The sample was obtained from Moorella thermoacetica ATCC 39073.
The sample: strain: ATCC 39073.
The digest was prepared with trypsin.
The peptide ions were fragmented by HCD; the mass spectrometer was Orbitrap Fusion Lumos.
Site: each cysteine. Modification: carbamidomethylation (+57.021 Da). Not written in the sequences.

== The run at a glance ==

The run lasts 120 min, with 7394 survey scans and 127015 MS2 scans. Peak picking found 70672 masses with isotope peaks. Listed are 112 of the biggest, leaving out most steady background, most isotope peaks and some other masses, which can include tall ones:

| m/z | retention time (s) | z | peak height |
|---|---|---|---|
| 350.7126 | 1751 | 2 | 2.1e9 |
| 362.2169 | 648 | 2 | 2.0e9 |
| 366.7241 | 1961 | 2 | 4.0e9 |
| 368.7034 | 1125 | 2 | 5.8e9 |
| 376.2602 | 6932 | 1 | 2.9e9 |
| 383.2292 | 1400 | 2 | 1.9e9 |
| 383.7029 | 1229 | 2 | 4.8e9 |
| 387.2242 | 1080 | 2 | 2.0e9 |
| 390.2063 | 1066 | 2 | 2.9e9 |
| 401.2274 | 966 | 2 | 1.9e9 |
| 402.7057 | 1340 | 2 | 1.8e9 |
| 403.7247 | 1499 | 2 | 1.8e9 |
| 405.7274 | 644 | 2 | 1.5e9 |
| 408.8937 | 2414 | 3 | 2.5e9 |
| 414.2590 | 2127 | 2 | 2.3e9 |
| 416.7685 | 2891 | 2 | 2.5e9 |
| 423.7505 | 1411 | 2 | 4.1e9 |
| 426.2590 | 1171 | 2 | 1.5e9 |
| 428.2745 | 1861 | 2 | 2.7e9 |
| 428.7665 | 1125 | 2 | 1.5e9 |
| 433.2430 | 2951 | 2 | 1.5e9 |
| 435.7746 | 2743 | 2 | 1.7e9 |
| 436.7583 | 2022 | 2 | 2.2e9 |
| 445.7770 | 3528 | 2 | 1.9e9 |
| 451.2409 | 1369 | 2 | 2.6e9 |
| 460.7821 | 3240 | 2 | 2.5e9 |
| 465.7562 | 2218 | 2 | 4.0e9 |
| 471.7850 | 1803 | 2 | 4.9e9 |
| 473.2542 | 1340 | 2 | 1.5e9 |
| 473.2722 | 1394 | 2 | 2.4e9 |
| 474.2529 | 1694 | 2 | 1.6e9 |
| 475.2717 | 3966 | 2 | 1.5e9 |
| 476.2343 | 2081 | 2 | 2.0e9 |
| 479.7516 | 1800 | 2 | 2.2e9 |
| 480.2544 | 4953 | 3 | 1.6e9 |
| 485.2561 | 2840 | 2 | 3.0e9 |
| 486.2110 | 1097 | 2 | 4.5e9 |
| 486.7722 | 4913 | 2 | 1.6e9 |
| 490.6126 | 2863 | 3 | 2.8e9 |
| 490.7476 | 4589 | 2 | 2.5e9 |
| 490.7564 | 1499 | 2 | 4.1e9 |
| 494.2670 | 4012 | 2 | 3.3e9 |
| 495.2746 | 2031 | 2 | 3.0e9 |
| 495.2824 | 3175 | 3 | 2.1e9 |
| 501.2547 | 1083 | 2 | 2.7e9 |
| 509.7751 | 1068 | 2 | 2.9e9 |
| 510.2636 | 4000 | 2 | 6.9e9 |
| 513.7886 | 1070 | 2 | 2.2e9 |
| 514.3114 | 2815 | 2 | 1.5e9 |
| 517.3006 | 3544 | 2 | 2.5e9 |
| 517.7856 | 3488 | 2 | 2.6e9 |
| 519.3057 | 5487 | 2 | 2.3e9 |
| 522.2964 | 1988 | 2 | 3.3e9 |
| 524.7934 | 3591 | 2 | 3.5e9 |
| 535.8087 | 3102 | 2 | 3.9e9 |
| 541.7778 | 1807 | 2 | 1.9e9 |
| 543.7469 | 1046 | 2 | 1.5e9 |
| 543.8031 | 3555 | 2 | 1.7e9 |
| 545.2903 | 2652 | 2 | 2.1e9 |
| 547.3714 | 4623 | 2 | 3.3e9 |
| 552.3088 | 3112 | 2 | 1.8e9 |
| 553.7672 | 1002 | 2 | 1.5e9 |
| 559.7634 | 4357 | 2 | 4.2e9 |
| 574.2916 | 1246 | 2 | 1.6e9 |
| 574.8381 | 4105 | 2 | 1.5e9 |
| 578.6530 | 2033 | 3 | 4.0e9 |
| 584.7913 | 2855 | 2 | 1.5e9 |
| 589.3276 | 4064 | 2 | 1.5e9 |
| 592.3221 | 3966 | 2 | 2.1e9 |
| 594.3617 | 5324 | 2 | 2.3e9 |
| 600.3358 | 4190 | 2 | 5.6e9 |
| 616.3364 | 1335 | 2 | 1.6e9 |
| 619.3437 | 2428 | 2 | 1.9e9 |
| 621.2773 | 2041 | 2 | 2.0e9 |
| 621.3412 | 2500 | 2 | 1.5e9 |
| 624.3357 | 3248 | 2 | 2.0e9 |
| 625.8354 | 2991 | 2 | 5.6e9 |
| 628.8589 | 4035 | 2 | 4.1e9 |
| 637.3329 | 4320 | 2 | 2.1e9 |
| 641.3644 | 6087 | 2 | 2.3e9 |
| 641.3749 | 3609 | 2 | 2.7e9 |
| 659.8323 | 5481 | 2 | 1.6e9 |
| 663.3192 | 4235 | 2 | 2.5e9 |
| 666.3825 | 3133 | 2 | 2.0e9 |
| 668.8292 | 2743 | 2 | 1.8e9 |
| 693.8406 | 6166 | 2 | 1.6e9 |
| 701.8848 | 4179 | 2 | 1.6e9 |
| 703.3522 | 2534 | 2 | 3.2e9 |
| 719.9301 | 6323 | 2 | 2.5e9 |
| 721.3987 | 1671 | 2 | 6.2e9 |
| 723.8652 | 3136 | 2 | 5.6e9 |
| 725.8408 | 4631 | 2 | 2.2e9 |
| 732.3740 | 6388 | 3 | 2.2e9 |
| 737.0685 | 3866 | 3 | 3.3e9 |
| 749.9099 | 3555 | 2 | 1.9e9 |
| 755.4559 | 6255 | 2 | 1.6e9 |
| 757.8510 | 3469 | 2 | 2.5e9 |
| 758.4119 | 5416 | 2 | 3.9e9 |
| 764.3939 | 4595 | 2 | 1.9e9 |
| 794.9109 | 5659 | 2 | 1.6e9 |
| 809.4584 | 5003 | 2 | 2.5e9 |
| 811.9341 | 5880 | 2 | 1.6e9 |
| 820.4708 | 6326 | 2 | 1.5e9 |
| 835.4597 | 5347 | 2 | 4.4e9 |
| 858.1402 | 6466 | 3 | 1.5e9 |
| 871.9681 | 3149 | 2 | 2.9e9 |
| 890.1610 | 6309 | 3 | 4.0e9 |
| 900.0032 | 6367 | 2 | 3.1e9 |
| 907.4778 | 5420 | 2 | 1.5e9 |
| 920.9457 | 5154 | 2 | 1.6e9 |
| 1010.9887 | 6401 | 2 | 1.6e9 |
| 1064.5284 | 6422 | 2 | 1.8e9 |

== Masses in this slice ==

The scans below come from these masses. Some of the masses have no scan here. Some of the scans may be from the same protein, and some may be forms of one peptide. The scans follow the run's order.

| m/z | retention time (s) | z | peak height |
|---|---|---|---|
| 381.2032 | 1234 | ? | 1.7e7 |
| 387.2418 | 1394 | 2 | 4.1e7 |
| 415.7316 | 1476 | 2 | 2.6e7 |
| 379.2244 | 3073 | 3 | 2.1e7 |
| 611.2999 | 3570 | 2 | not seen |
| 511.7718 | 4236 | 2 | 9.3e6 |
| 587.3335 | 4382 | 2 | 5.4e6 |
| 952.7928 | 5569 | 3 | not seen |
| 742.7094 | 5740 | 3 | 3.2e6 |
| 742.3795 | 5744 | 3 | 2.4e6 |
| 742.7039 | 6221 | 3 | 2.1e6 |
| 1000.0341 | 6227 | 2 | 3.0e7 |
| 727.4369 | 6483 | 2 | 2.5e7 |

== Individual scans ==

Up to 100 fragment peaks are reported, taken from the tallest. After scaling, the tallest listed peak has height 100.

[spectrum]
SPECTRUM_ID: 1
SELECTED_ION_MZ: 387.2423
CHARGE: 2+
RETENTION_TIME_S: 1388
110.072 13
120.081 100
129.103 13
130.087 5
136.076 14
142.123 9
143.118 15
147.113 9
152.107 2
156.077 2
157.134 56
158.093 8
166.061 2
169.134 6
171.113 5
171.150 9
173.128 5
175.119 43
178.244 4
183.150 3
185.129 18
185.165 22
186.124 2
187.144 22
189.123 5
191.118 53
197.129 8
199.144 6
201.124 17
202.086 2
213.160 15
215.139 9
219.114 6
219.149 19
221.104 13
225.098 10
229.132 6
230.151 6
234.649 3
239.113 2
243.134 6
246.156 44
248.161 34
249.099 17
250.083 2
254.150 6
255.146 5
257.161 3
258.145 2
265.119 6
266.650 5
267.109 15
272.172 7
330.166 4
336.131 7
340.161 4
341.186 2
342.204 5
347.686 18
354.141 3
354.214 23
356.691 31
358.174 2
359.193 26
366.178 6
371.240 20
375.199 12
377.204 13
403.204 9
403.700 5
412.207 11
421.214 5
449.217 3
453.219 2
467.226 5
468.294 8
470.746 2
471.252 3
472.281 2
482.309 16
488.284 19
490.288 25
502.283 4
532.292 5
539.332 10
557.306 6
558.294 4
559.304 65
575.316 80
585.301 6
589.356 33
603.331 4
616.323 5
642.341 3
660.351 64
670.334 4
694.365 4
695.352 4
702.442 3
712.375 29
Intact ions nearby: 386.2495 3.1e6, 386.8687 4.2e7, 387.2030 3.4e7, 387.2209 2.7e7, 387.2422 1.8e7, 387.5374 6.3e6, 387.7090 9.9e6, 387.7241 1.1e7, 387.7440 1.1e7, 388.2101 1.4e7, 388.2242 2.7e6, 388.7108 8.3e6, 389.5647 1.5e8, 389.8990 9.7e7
ID: ALVIETK, 99%
Source protein: CheC, inhibitor of MCP methylation (Moth_0802, Q2RKB9)
Ion assignments: 129.103 is y1-18, 130.087 is y1-17, 147.113 is y1, 157.134 is a2, 185.129 is b2, 230.151 is y2-18, 248.161 is y2, 359.193 is y3-18, 377.204 is y3, 472.281 is y4-18, 490.288 is y4, 589.356 is y5, 702.442 is y6
Likely interfering peptide: AFVEHSLEAR (3+), giving 175.119 is y1, 219.114 is b2, 246.156 is y2, 375.199 is y3, 488.284 is y4, 575.316 is y5, 712.375 is y6

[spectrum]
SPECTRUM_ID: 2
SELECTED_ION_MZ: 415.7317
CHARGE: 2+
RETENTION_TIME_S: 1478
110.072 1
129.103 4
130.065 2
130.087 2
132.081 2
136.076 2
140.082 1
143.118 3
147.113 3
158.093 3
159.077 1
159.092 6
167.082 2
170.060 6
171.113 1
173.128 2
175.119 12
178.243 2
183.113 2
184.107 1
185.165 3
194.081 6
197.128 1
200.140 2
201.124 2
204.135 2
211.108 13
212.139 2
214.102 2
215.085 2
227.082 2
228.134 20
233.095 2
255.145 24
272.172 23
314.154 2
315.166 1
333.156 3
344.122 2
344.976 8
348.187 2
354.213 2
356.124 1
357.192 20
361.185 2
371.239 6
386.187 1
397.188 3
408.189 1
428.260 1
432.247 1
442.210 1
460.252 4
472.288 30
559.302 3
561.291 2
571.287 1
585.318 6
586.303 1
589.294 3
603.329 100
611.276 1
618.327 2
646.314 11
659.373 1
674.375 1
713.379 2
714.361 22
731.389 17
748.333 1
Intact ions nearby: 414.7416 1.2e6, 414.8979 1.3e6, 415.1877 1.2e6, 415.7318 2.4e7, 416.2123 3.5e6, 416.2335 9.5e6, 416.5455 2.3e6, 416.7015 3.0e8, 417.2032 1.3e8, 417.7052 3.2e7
ID: VQMTVPR, 99%
Source protein: CheC, inhibitor of MCP methylation (Moth_0802, Q2RKB9)
Ion assignments: 158.093 is y1-17, 173.128 is TV-28 internal, 175.119 is y1, 183.113 is TV-18 internal, 197.128 is VP internal, 200.140 is a2, 201.124 is TV internal, 211.108 is b2-17, 215.085 is MT-18 internal, 228.134 is b2, 233.095 is MT internal, 255.145 is y2-17, 272.172 is y2, 354.213 is y3-17, 357.192 is y6-18^2, 371.239 is y3, 442.210 is b4-18, 472.288 is y4, 585.318 is y5-18, 586.303 is y5-17, 603.329 is y5, 713.379 is y6-18, 714.361 is y6-17, 731.389 is y6
Likely interfering peptide: WGEVADR (2+), giving 361.185 is y3, 460.252 is y4, 589.294 is y5, 646.314 is y6

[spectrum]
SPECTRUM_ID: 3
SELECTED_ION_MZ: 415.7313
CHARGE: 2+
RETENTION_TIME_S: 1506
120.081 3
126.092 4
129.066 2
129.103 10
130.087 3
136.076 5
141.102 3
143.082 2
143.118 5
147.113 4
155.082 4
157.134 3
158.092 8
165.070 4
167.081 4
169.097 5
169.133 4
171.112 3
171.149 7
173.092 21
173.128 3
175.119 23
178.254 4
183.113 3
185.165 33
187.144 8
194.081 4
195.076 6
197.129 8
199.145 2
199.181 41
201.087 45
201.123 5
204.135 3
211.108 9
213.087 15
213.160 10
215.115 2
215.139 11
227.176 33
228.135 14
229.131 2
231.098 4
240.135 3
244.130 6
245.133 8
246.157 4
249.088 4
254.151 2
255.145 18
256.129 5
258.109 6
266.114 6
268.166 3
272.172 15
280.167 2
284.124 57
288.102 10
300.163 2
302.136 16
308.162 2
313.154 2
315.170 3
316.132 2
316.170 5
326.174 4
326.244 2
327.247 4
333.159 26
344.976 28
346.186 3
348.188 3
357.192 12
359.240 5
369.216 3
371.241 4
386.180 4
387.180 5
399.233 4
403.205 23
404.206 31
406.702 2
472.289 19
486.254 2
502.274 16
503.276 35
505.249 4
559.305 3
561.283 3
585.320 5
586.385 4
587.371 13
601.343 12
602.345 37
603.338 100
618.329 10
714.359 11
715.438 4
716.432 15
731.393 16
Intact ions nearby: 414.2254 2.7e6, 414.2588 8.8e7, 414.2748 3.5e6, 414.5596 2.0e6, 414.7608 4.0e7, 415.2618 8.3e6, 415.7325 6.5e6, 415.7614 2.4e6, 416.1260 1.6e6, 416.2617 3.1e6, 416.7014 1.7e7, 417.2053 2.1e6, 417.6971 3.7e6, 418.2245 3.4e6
The same precursor as scan 2 and at about the same time. Shared peaks include scan 2's b2, y1, y2, y3, y4, y5 and y6.
ID: VQMTVPR, 99%
Source protein: CheC, inhibitor of MCP methylation (Moth_0802, Q2RKB9)
Ion assignments: 158.092 is y1-17, 175.119 is y1, 211.108 is b2-17, 228.135 is b2, 255.145 is y2-17, 272.172 is y2, 357.192 is y6-18^2, 371.241 is y3, 472.289 is y4, 585.320 is y5-18, 603.338 is y5, 714.359 is y6-17, 731.393 is y6
Likely interfering peptide: ILVVGGGGR (2+), giving 227.176 is b2, 326.244 is b3, 346.186 is y4, 403.205 is y5, 502.274 is y6, 601.343 is y7

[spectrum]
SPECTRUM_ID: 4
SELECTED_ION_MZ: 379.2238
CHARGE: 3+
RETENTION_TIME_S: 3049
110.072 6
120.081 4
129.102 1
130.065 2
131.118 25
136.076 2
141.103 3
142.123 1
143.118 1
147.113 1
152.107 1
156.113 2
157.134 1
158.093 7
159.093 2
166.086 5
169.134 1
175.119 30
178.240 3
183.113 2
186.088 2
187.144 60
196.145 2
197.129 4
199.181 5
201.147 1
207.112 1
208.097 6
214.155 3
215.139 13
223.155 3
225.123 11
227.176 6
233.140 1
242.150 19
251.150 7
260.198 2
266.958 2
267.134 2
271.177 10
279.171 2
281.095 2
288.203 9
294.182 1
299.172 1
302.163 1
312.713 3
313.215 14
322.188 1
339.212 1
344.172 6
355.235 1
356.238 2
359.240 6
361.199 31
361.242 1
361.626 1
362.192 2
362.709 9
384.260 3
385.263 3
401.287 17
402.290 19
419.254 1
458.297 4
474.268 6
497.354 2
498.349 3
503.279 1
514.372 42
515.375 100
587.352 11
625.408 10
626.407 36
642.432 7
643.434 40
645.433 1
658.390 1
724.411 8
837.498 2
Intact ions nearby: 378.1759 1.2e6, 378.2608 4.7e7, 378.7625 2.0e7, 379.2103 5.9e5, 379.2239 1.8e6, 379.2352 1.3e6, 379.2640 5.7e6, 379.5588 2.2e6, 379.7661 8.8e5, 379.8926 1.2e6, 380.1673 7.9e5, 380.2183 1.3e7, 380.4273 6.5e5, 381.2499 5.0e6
ID: LNALHLDALR, 99%
Source protein: CheC, inhibitor of MCP methylation (Moth_0802, Q2RKB9)
Ion assignments: 110.072 is H immonium, 158.093 is y1-17, 175.119 is y1, 271.177 is a3, 288.203 is y2, 294.182 is y5^2, 299.172 is b3, 359.240 is y3, 362.709 is y6^2, 419.254 is y7^2, 474.268 is y4, 503.279 is y9-17^2, 587.352 is y5, 724.411 is y6, 837.498 is y7

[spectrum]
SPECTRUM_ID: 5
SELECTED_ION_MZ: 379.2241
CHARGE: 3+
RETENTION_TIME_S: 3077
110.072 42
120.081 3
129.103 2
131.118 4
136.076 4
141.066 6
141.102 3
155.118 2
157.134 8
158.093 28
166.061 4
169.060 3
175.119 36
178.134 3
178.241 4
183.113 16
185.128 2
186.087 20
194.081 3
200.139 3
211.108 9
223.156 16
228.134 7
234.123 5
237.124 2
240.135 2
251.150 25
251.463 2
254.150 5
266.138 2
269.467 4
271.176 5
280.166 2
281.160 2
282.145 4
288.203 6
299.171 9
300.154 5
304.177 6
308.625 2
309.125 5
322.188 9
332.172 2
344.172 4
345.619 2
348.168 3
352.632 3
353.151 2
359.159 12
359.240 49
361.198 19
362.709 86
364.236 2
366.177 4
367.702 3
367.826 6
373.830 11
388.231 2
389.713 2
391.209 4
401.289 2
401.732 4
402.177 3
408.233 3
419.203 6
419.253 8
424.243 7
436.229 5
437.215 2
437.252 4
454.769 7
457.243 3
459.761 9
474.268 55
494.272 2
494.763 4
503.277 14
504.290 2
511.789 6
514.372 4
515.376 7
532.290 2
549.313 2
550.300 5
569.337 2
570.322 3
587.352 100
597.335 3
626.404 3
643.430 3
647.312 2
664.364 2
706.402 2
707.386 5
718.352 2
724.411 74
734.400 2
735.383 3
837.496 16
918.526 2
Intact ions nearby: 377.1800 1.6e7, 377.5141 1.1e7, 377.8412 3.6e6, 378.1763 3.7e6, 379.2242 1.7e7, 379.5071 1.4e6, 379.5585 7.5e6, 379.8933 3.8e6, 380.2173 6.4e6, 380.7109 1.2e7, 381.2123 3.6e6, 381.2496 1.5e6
The same precursor as scan 4 and at about the same time. Shared peaks include scan 4's y2, y3, y4, y5, y6, y6^2, y7 and y7^2.
ID: LNALHLDALR, 99%
Source protein: CheC, inhibitor of MCP methylation (Moth_0802, Q2RKB9)
Ion assignments: 110.072 is H immonium, 157.134 is AL-28 internal, 158.093 is y1-17, 175.119 is y1, 185.128 is AL internal, 186.087 is NA internal, 200.139 is a2, 211.108 is b2-17, 223.156 is LH-28 internal, 228.134 is b2, 251.150 is LH internal, 271.176 is a3, 281.160 is b3-18, 282.145 is b3-17, 288.203 is y2, 299.171 is b3, 300.154 is LDA internal, 322.188 is ALH internal, 359.240 is y3, 362.709 is y6^2, 364.236 is LHL internal, 366.177 is HLD internal, 419.253 is y7^2, 436.229 is NALH internal, 437.215 is HLDA internal, 454.769 is y8^2, 457.243 is y4-17, 474.268 is y4, 503.277 is y9-17^2, 511.789 is y9^2, 532.290 is b5-17, 549.313 is b5, 569.337 is y5-18, 570.322 is y5-17, 587.352 is y5, 706.402 is y6-18, 707.386 is y6-17, 724.411 is y6, 837.496 is y7

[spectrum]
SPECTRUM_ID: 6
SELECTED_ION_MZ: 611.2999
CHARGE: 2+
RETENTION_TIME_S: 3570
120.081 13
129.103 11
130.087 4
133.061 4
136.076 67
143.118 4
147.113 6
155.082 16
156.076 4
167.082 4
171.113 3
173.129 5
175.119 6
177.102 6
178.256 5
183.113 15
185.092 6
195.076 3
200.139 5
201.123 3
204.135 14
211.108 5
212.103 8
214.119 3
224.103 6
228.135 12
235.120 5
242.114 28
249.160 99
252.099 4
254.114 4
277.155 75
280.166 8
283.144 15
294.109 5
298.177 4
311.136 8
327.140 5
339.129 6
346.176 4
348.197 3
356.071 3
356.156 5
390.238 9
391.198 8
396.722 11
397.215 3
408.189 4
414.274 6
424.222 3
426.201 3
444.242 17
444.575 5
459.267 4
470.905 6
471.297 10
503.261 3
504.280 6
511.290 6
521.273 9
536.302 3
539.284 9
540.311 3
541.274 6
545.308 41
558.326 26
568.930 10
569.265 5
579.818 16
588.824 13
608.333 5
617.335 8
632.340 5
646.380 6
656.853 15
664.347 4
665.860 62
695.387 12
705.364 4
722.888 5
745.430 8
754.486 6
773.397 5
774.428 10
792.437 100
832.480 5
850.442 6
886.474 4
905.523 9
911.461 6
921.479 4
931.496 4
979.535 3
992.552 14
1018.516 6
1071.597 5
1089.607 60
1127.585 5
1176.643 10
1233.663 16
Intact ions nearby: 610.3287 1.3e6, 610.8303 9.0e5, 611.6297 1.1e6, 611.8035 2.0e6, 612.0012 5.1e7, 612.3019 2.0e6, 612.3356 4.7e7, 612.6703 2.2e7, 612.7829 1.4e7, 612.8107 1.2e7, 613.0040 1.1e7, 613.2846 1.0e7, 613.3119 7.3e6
ID: none found

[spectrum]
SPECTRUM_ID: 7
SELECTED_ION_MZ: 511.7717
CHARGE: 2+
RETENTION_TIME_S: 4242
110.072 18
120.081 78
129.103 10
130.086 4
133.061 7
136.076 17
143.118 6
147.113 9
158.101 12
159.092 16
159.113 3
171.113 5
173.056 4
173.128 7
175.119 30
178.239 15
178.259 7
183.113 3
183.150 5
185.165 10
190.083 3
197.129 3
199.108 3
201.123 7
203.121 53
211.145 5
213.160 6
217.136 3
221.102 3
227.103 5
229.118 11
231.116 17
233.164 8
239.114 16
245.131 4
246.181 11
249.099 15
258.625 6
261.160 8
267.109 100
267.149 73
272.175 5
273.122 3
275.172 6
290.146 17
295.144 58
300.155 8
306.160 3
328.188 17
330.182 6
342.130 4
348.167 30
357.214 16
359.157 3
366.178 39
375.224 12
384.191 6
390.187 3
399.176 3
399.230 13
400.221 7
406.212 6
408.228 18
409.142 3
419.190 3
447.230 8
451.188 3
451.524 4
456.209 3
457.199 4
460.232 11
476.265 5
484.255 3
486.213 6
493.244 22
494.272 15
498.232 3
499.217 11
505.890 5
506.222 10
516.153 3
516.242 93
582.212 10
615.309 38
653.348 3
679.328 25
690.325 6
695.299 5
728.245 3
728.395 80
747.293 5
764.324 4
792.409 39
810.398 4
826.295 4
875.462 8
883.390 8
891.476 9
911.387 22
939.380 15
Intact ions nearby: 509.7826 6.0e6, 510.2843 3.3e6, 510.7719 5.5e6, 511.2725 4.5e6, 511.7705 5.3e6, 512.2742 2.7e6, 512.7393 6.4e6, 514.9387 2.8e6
ID: FFLVPEDR, 99%
Source protein: CheC, inhibitor of MCP methylation (Moth_0802, Q2RKB9)
Ion assignments: 120.081 is F immonium, 175.119 is y1, 258.625 is y4^2, 267.149 is a2, 273.122 is y2-17, 290.146 is y2, 295.144 is b2, 342.130 is PED internal, 408.228 is b3, 419.190 is y3, 498.232 is y4-18, 499.217 is y4-17, 516.242 is y4, 615.309 is y5, 728.395 is y6, 875.462 is y7

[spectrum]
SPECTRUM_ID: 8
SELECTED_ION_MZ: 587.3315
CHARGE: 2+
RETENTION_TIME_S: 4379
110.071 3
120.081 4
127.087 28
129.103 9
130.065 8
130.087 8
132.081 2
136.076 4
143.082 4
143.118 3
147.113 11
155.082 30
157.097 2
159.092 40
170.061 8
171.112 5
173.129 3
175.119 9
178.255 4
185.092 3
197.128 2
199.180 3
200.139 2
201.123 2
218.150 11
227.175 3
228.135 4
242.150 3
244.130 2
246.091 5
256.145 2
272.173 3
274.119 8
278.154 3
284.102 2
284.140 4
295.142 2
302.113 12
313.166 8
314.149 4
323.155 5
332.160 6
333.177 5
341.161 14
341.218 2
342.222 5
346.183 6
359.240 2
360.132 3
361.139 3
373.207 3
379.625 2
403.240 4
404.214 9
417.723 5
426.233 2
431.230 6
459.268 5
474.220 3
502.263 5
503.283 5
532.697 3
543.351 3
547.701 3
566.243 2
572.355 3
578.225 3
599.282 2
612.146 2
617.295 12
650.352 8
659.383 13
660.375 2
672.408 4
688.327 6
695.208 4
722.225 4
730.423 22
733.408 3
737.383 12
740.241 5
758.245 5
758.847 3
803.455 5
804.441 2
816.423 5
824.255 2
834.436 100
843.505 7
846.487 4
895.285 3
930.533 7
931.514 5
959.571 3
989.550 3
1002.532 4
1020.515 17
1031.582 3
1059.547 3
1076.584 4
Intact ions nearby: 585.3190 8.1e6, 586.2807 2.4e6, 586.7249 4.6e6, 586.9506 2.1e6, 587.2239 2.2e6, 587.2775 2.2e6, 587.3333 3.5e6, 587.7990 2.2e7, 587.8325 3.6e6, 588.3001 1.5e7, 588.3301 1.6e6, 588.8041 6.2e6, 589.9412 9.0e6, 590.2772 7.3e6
ID: AATSLASLLGNR, 90%
Source protein: CheC, inhibitor of MCP methylation (Moth_0802, Q2RKB9)
Ion assignments: 143.082 is b2, 175.119 is y1, 244.130 is b3, 346.183 is y3, 426.233 is b5-18, 459.268 is y4, 572.355 is y5, 659.383 is y6, 730.423 is y7, 843.505 is y8, 930.533 is y9, 1031.582 is y10

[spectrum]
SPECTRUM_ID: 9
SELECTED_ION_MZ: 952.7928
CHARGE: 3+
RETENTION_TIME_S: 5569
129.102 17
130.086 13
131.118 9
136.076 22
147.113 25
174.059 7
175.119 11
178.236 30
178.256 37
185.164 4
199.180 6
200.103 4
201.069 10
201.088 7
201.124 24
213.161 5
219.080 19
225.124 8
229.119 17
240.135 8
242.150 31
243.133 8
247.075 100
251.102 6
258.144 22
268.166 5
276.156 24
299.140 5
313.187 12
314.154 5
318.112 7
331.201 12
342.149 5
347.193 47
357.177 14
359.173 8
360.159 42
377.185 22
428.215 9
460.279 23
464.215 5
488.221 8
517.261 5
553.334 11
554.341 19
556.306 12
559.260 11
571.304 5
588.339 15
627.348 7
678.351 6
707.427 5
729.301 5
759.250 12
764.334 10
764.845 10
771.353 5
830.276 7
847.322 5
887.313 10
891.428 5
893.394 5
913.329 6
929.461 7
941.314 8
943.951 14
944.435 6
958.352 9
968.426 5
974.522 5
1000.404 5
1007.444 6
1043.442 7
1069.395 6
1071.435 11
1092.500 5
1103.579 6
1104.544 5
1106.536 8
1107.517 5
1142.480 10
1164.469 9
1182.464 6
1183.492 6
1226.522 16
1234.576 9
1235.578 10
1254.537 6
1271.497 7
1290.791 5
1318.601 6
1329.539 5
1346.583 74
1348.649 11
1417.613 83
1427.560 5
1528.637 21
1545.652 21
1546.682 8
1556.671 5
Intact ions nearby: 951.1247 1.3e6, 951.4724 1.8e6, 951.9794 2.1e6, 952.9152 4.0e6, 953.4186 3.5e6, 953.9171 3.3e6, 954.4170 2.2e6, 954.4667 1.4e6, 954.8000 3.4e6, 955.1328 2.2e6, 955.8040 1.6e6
ID: DMVSLVGHEEEPVACVEFTVAGPAPSK at M+1, 80%
Source protein: CheC, inhibitor of MCP methylation (Moth_0802, Q2RKB9), if the peptide is right
Ion assignments: 129.102 is y1-18, 130.086 is y1-17, 147.113 is y1, 219.080 is a2, 247.075 is b2, 313.187 is y3-18, 331.201 is y3, 556.306 is y6, 627.348 is y7, 974.522 is y10, 1103.579 is y11, 1226.522 is b11

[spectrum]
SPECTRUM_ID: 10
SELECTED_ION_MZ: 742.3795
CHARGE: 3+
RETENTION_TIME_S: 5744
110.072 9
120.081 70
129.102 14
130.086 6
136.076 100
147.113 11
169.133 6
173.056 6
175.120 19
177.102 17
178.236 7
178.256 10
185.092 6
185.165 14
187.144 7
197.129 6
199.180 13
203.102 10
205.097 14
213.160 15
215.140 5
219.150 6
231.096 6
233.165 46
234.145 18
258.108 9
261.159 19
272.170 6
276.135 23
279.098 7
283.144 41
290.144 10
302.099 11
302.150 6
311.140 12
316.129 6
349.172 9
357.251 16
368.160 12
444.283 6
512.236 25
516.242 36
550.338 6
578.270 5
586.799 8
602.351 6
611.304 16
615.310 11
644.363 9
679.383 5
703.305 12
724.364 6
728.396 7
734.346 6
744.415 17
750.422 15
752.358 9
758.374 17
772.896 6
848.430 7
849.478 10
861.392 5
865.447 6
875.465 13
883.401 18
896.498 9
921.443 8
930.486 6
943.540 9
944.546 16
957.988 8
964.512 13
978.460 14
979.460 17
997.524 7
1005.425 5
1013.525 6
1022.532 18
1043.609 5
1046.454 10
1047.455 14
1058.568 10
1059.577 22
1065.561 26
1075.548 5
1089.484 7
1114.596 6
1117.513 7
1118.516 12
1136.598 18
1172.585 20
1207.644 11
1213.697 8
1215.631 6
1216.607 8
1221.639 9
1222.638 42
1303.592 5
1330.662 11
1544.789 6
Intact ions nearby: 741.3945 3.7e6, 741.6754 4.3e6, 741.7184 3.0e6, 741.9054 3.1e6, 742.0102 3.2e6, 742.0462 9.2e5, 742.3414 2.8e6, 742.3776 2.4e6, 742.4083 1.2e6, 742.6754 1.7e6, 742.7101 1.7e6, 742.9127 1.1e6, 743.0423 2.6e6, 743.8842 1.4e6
Against scan 7, the neutral mass is about 1202.59 Da heavier. The peaks in common include that scan's y1, y2, y4, y5, y6 and y7.
ID: FYGEAITINGHFFLVPEDR, 90%
Source protein: CheC, inhibitor of MCP methylation (Moth_0802, Q2RKB9)
Ion assignments: 110.072 is H immonium, 120.081 is F immonium, 136.076 is Y immonium, 175.120 is y1, 258.108 is GEA internal, 283.144 is a2, 290.144 is y2, 311.140 is b2, 368.160 is b3, 516.242 is y4, 615.310 is y5, 728.396 is y6, 772.896 is y13^2, 875.465 is y7, 957.988 is y17^2, 1022.532 is y8, 1216.607 is y10, 1330.662 is y11, 1544.789 is y13
Likely interfering peptide: IIGDHTDMYAQGYFVYDSK (3+), giving 147.113 is y1, 234.145 is y2, 349.172 is y3, 512.236 is y4, 611.304 is y5, 752.358 is b7, 758.374 is y6, 883.401 is b8, 921.443 is y7, 978.460 is y8

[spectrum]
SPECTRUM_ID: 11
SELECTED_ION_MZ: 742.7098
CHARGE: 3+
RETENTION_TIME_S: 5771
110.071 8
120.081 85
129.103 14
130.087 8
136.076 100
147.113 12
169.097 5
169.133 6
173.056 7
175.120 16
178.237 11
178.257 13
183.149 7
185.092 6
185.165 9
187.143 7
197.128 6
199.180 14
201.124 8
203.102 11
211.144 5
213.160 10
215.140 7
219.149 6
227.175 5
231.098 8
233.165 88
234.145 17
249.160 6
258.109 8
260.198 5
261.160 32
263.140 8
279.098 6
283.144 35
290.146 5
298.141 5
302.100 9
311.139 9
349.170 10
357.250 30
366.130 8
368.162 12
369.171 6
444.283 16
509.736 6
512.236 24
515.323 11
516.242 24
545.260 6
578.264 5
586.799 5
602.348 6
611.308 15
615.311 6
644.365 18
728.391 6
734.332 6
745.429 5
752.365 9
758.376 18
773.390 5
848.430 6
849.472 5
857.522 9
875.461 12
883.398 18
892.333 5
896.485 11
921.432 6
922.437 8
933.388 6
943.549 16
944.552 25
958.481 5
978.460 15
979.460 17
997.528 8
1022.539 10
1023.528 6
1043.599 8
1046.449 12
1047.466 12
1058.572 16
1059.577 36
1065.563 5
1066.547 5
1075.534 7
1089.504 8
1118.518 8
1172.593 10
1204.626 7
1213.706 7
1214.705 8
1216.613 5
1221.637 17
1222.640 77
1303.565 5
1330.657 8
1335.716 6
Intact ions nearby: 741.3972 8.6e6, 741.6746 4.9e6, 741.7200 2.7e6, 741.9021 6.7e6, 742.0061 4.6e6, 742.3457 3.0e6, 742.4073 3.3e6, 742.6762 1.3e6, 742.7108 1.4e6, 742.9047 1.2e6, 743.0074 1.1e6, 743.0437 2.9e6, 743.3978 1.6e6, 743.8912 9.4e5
ID: FYGEAITINGHFFLVPEDR at M+1, 70%; alternatively FYGEAITIN(+0.98)GHFFLVPEDR, 30%
Deamidation and a 13C precursor both add about 1 Da.
Source protein: CheC, inhibitor of MCP methylation (Moth_0802, Q2RKB9)
Ion assignments under the best match: 110.071 is H immonium, 120.081 is F immonium, 136.076 is Y immonium, 175.120 is y1, 258.109 is GEA internal, 283.144 is a2, 290.146 is y2, 311.139 is b2, 368.162 is b3, 516.242 is y4, 615.311 is y5, 728.391 is y6, 875.461 is y7, 1022.539 is y8, 1216.613 is y10, 1330.657 is y11

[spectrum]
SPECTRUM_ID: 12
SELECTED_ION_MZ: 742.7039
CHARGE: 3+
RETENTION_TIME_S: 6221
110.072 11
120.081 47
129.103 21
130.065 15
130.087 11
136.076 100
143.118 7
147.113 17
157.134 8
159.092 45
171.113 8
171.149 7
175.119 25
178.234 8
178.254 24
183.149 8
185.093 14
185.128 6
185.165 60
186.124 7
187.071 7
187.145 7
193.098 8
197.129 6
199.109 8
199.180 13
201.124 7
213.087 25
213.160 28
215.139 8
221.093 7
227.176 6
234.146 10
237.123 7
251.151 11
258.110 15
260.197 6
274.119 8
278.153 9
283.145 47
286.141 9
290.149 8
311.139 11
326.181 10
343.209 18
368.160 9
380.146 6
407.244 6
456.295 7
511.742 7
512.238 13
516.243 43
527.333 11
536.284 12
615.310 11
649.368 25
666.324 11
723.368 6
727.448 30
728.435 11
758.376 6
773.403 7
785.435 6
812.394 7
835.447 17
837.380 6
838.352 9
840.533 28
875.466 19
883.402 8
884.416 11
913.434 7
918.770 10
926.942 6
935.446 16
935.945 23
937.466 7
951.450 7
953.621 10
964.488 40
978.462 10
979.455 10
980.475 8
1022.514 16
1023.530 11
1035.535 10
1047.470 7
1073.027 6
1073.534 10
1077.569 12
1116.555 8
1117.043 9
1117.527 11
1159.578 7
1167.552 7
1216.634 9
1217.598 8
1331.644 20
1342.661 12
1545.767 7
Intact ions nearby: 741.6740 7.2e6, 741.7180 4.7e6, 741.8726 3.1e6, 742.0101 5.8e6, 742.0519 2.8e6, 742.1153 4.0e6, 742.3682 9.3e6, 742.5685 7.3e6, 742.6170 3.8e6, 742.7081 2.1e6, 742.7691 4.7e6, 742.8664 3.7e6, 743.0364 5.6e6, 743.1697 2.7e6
Compared with scan 10, the neutral mass is about 0.97 Da heavier. Recurring here: scan 10's b3, y1, y2, y4, y5, y7, y8 and y10. Shifted by that mass: scan 10's y11 to 1331.644, y13 to 1545.767.
ID: FYGEAITIN(+0.98)GHFFLVPEDR, 70%
Source protein: CheC, inhibitor of MCP methylation (Moth_0802, Q2RKB9), if the peptide is right
Ion assignments: 110.072 is H immonium, 120.081 is F immonium, 136.076 is Y immonium, 175.119 is y1, 258.110 is GEA internal, 283.145 is a2, 286.141 is IN(+0.98)G internal, 290.149 is y2, 311.139 is b2, 368.160 is b3, 516.243 is y4, 615.310 is y5, 666.324 is y11^2, 773.403 is y13^2, 875.466 is y7, 1022.514 is y8, 1159.578 is y9, 1216.634 is y10, 1331.644 is y11, 1545.767 is y13

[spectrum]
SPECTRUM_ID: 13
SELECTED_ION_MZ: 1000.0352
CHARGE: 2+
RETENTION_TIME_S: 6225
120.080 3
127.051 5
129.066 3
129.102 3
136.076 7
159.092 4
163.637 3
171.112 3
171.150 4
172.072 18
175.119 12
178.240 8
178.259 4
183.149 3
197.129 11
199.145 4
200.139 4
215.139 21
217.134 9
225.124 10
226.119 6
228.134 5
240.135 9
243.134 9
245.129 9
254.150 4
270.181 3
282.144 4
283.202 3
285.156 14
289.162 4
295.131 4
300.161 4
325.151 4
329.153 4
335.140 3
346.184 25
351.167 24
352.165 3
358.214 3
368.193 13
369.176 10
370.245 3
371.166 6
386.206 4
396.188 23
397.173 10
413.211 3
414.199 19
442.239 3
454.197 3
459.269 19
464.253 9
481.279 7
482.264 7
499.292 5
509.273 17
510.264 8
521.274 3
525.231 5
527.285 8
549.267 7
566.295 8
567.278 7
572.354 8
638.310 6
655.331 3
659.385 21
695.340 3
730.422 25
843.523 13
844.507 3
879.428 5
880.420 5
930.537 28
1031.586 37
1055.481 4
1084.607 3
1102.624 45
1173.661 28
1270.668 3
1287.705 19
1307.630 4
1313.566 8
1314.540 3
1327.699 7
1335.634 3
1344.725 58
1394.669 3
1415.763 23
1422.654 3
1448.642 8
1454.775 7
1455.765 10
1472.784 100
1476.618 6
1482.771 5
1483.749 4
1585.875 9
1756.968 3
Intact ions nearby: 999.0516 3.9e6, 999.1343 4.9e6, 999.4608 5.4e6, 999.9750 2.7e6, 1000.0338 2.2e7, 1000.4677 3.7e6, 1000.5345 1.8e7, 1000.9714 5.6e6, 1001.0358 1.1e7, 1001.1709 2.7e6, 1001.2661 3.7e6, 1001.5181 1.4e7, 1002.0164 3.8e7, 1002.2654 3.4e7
Relative to scan 8, the neutral mass is about 825.41 Da heavier. The peaks in common include scan 8's y1, y3, y4, y5, y6, y7, y9 and y10.
ID: EIGNIGAGNAATSLASLLGNR, 99%
Source protein: CheC, inhibitor of MCP methylation (Moth_0802, Q2RKB9)
Ion assignments: 129.066 is GA internal, 171.112 is IG internal, 172.072 is GN internal, 175.119 is y1, 200.139 is NI-28 internal, 215.139 is a2, 225.124 is b2-18, 228.134 is NI internal, 243.134 is b2, 282.144 is b3-18, 285.156 is IGN internal, 289.162 is y2, 346.184 is y3, 386.206 is a4, 396.188 is b4-18, 397.173 is b4-17, 414.199 is b4, 442.239 is y4-17, 459.269 is y4, 499.292 is a5, 509.273 is b5-18, 527.285 is b5, 566.295 is b6-18, 567.278 is b6-17, 572.354 is y5, 638.310 is b7-17, 659.385 is y6, 695.340 is b8-17, 730.422 is y7, 879.428 is b10-18, 880.420 is b10-17, 930.537 is y9, 1031.586 is y10, 1084.607 is y11-18, 1102.624 is y11, 1173.661 is y12, 1270.668 is y13-17, 1287.705 is y13, 1327.699 is y14-17, 1344.725 is y14, 1415.763 is y15, 1454.775 is y16-18, 1455.765 is y16-17, 1472.784 is y16, 1585.875 is y17

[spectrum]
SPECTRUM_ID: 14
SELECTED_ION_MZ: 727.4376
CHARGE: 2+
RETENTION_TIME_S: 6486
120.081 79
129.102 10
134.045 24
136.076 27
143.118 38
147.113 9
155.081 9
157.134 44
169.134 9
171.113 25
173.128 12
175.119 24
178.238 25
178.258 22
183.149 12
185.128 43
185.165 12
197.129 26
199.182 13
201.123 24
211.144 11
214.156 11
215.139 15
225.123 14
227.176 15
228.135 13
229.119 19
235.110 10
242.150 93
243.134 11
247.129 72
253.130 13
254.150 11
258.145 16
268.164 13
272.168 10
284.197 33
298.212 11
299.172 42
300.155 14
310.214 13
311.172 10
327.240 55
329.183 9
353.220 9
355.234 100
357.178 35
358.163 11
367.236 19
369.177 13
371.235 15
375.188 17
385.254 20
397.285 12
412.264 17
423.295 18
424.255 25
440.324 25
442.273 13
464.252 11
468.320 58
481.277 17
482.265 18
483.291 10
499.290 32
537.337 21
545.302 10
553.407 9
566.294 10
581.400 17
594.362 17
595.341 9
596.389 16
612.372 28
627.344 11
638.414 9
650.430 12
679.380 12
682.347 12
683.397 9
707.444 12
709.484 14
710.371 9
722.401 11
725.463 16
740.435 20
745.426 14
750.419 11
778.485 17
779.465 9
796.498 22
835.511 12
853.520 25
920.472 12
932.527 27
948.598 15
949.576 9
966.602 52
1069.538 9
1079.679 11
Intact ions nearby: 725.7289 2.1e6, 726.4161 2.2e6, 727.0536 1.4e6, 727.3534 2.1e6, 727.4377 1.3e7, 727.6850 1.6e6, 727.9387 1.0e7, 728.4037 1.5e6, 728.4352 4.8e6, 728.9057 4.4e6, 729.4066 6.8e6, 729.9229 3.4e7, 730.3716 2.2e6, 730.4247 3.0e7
ID: ALGIILQSLGLQLD, 99%
Source protein: CheC, inhibitor of MCP methylation (Moth_0802, Q2RKB9)
Ion assignments: 134.045 is y1, 157.134 is a2, 185.128 is b2, 214.156 is a3, 229.119 is y2-18, 242.150 is b3, 247.129 is y2, 258.145 is SLG internal, 284.197 is LGI internal, 299.172 is GLQ internal, 311.172 is LQS-18 internal, 327.240 is a4, 329.183 is LQS internal, 355.234 is b4, 357.178 is y3-18, 358.163 is y3-17, 375.188 is y3, 397.285 is LGII internal, 440.324 is a5, 468.320 is b5, 553.407 is a6, 581.400 is b6, 778.485 is b8-18, 779.465 is b8-17, 796.498 is b8, 948.598 is b10-18, 949.576 is b10-17, 966.602 is b10, 1079.679 is b11

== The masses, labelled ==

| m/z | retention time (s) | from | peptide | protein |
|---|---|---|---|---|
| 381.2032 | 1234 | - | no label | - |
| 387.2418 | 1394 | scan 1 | ALVIETK | CheC, inhibitor of MCP methylation (Q2RKB9) |
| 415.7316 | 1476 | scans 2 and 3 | VQMTVPR | CheC, inhibitor of MCP methylation (Q2RKB9) |
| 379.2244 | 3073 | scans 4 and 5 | LNALHLDALR | CheC, inhibitor of MCP methylation (Q2RKB9) |
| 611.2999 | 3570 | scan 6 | no label | - |
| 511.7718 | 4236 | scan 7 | FFLVPEDR | CheC, inhibitor of MCP methylation (Q2RKB9) |
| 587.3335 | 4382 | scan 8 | AATSLASLLGNR | CheC, inhibitor of MCP methylation (Q2RKB9) |
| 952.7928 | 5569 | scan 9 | DMVSLVGHEEEPVACVEFTVAGPAPSK at M+1 (uncertain) | CheC, inhibitor of MCP methylation (Q2RKB9), if the peptide is right |
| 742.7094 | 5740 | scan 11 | FYGEAITINGHFFLVPEDR at M+1 (uncertain) | CheC, inhibitor of MCP methylation (Q2RKB9) |
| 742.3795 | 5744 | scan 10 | FYGEAITINGHFFLVPEDR | CheC, inhibitor of MCP methylation (Q2RKB9) |
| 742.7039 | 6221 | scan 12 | FYGEAITIN(+0.98)GHFFLVPEDR (uncertain) | CheC, inhibitor of MCP methylation (Q2RKB9), if the peptide is right |
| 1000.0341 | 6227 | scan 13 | EIGNIGAGNAATSLASLLGNR | CheC, inhibitor of MCP methylation (Q2RKB9) |
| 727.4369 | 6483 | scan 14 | ALGIILQSLGLQLD | CheC, inhibitor of MCP methylation (Q2RKB9) |

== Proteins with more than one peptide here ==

- Scans 1, 2, 3, 4, 5, 7, 8, 10, 11, 13 and 14: 8 peptides of CheC, inhibitor of MCP methylation (Moth_0802, Q2RKB9). These scans cover residues 14-51 and 174-213 of its 213 residues. Scans 9 and 12 may belong here too.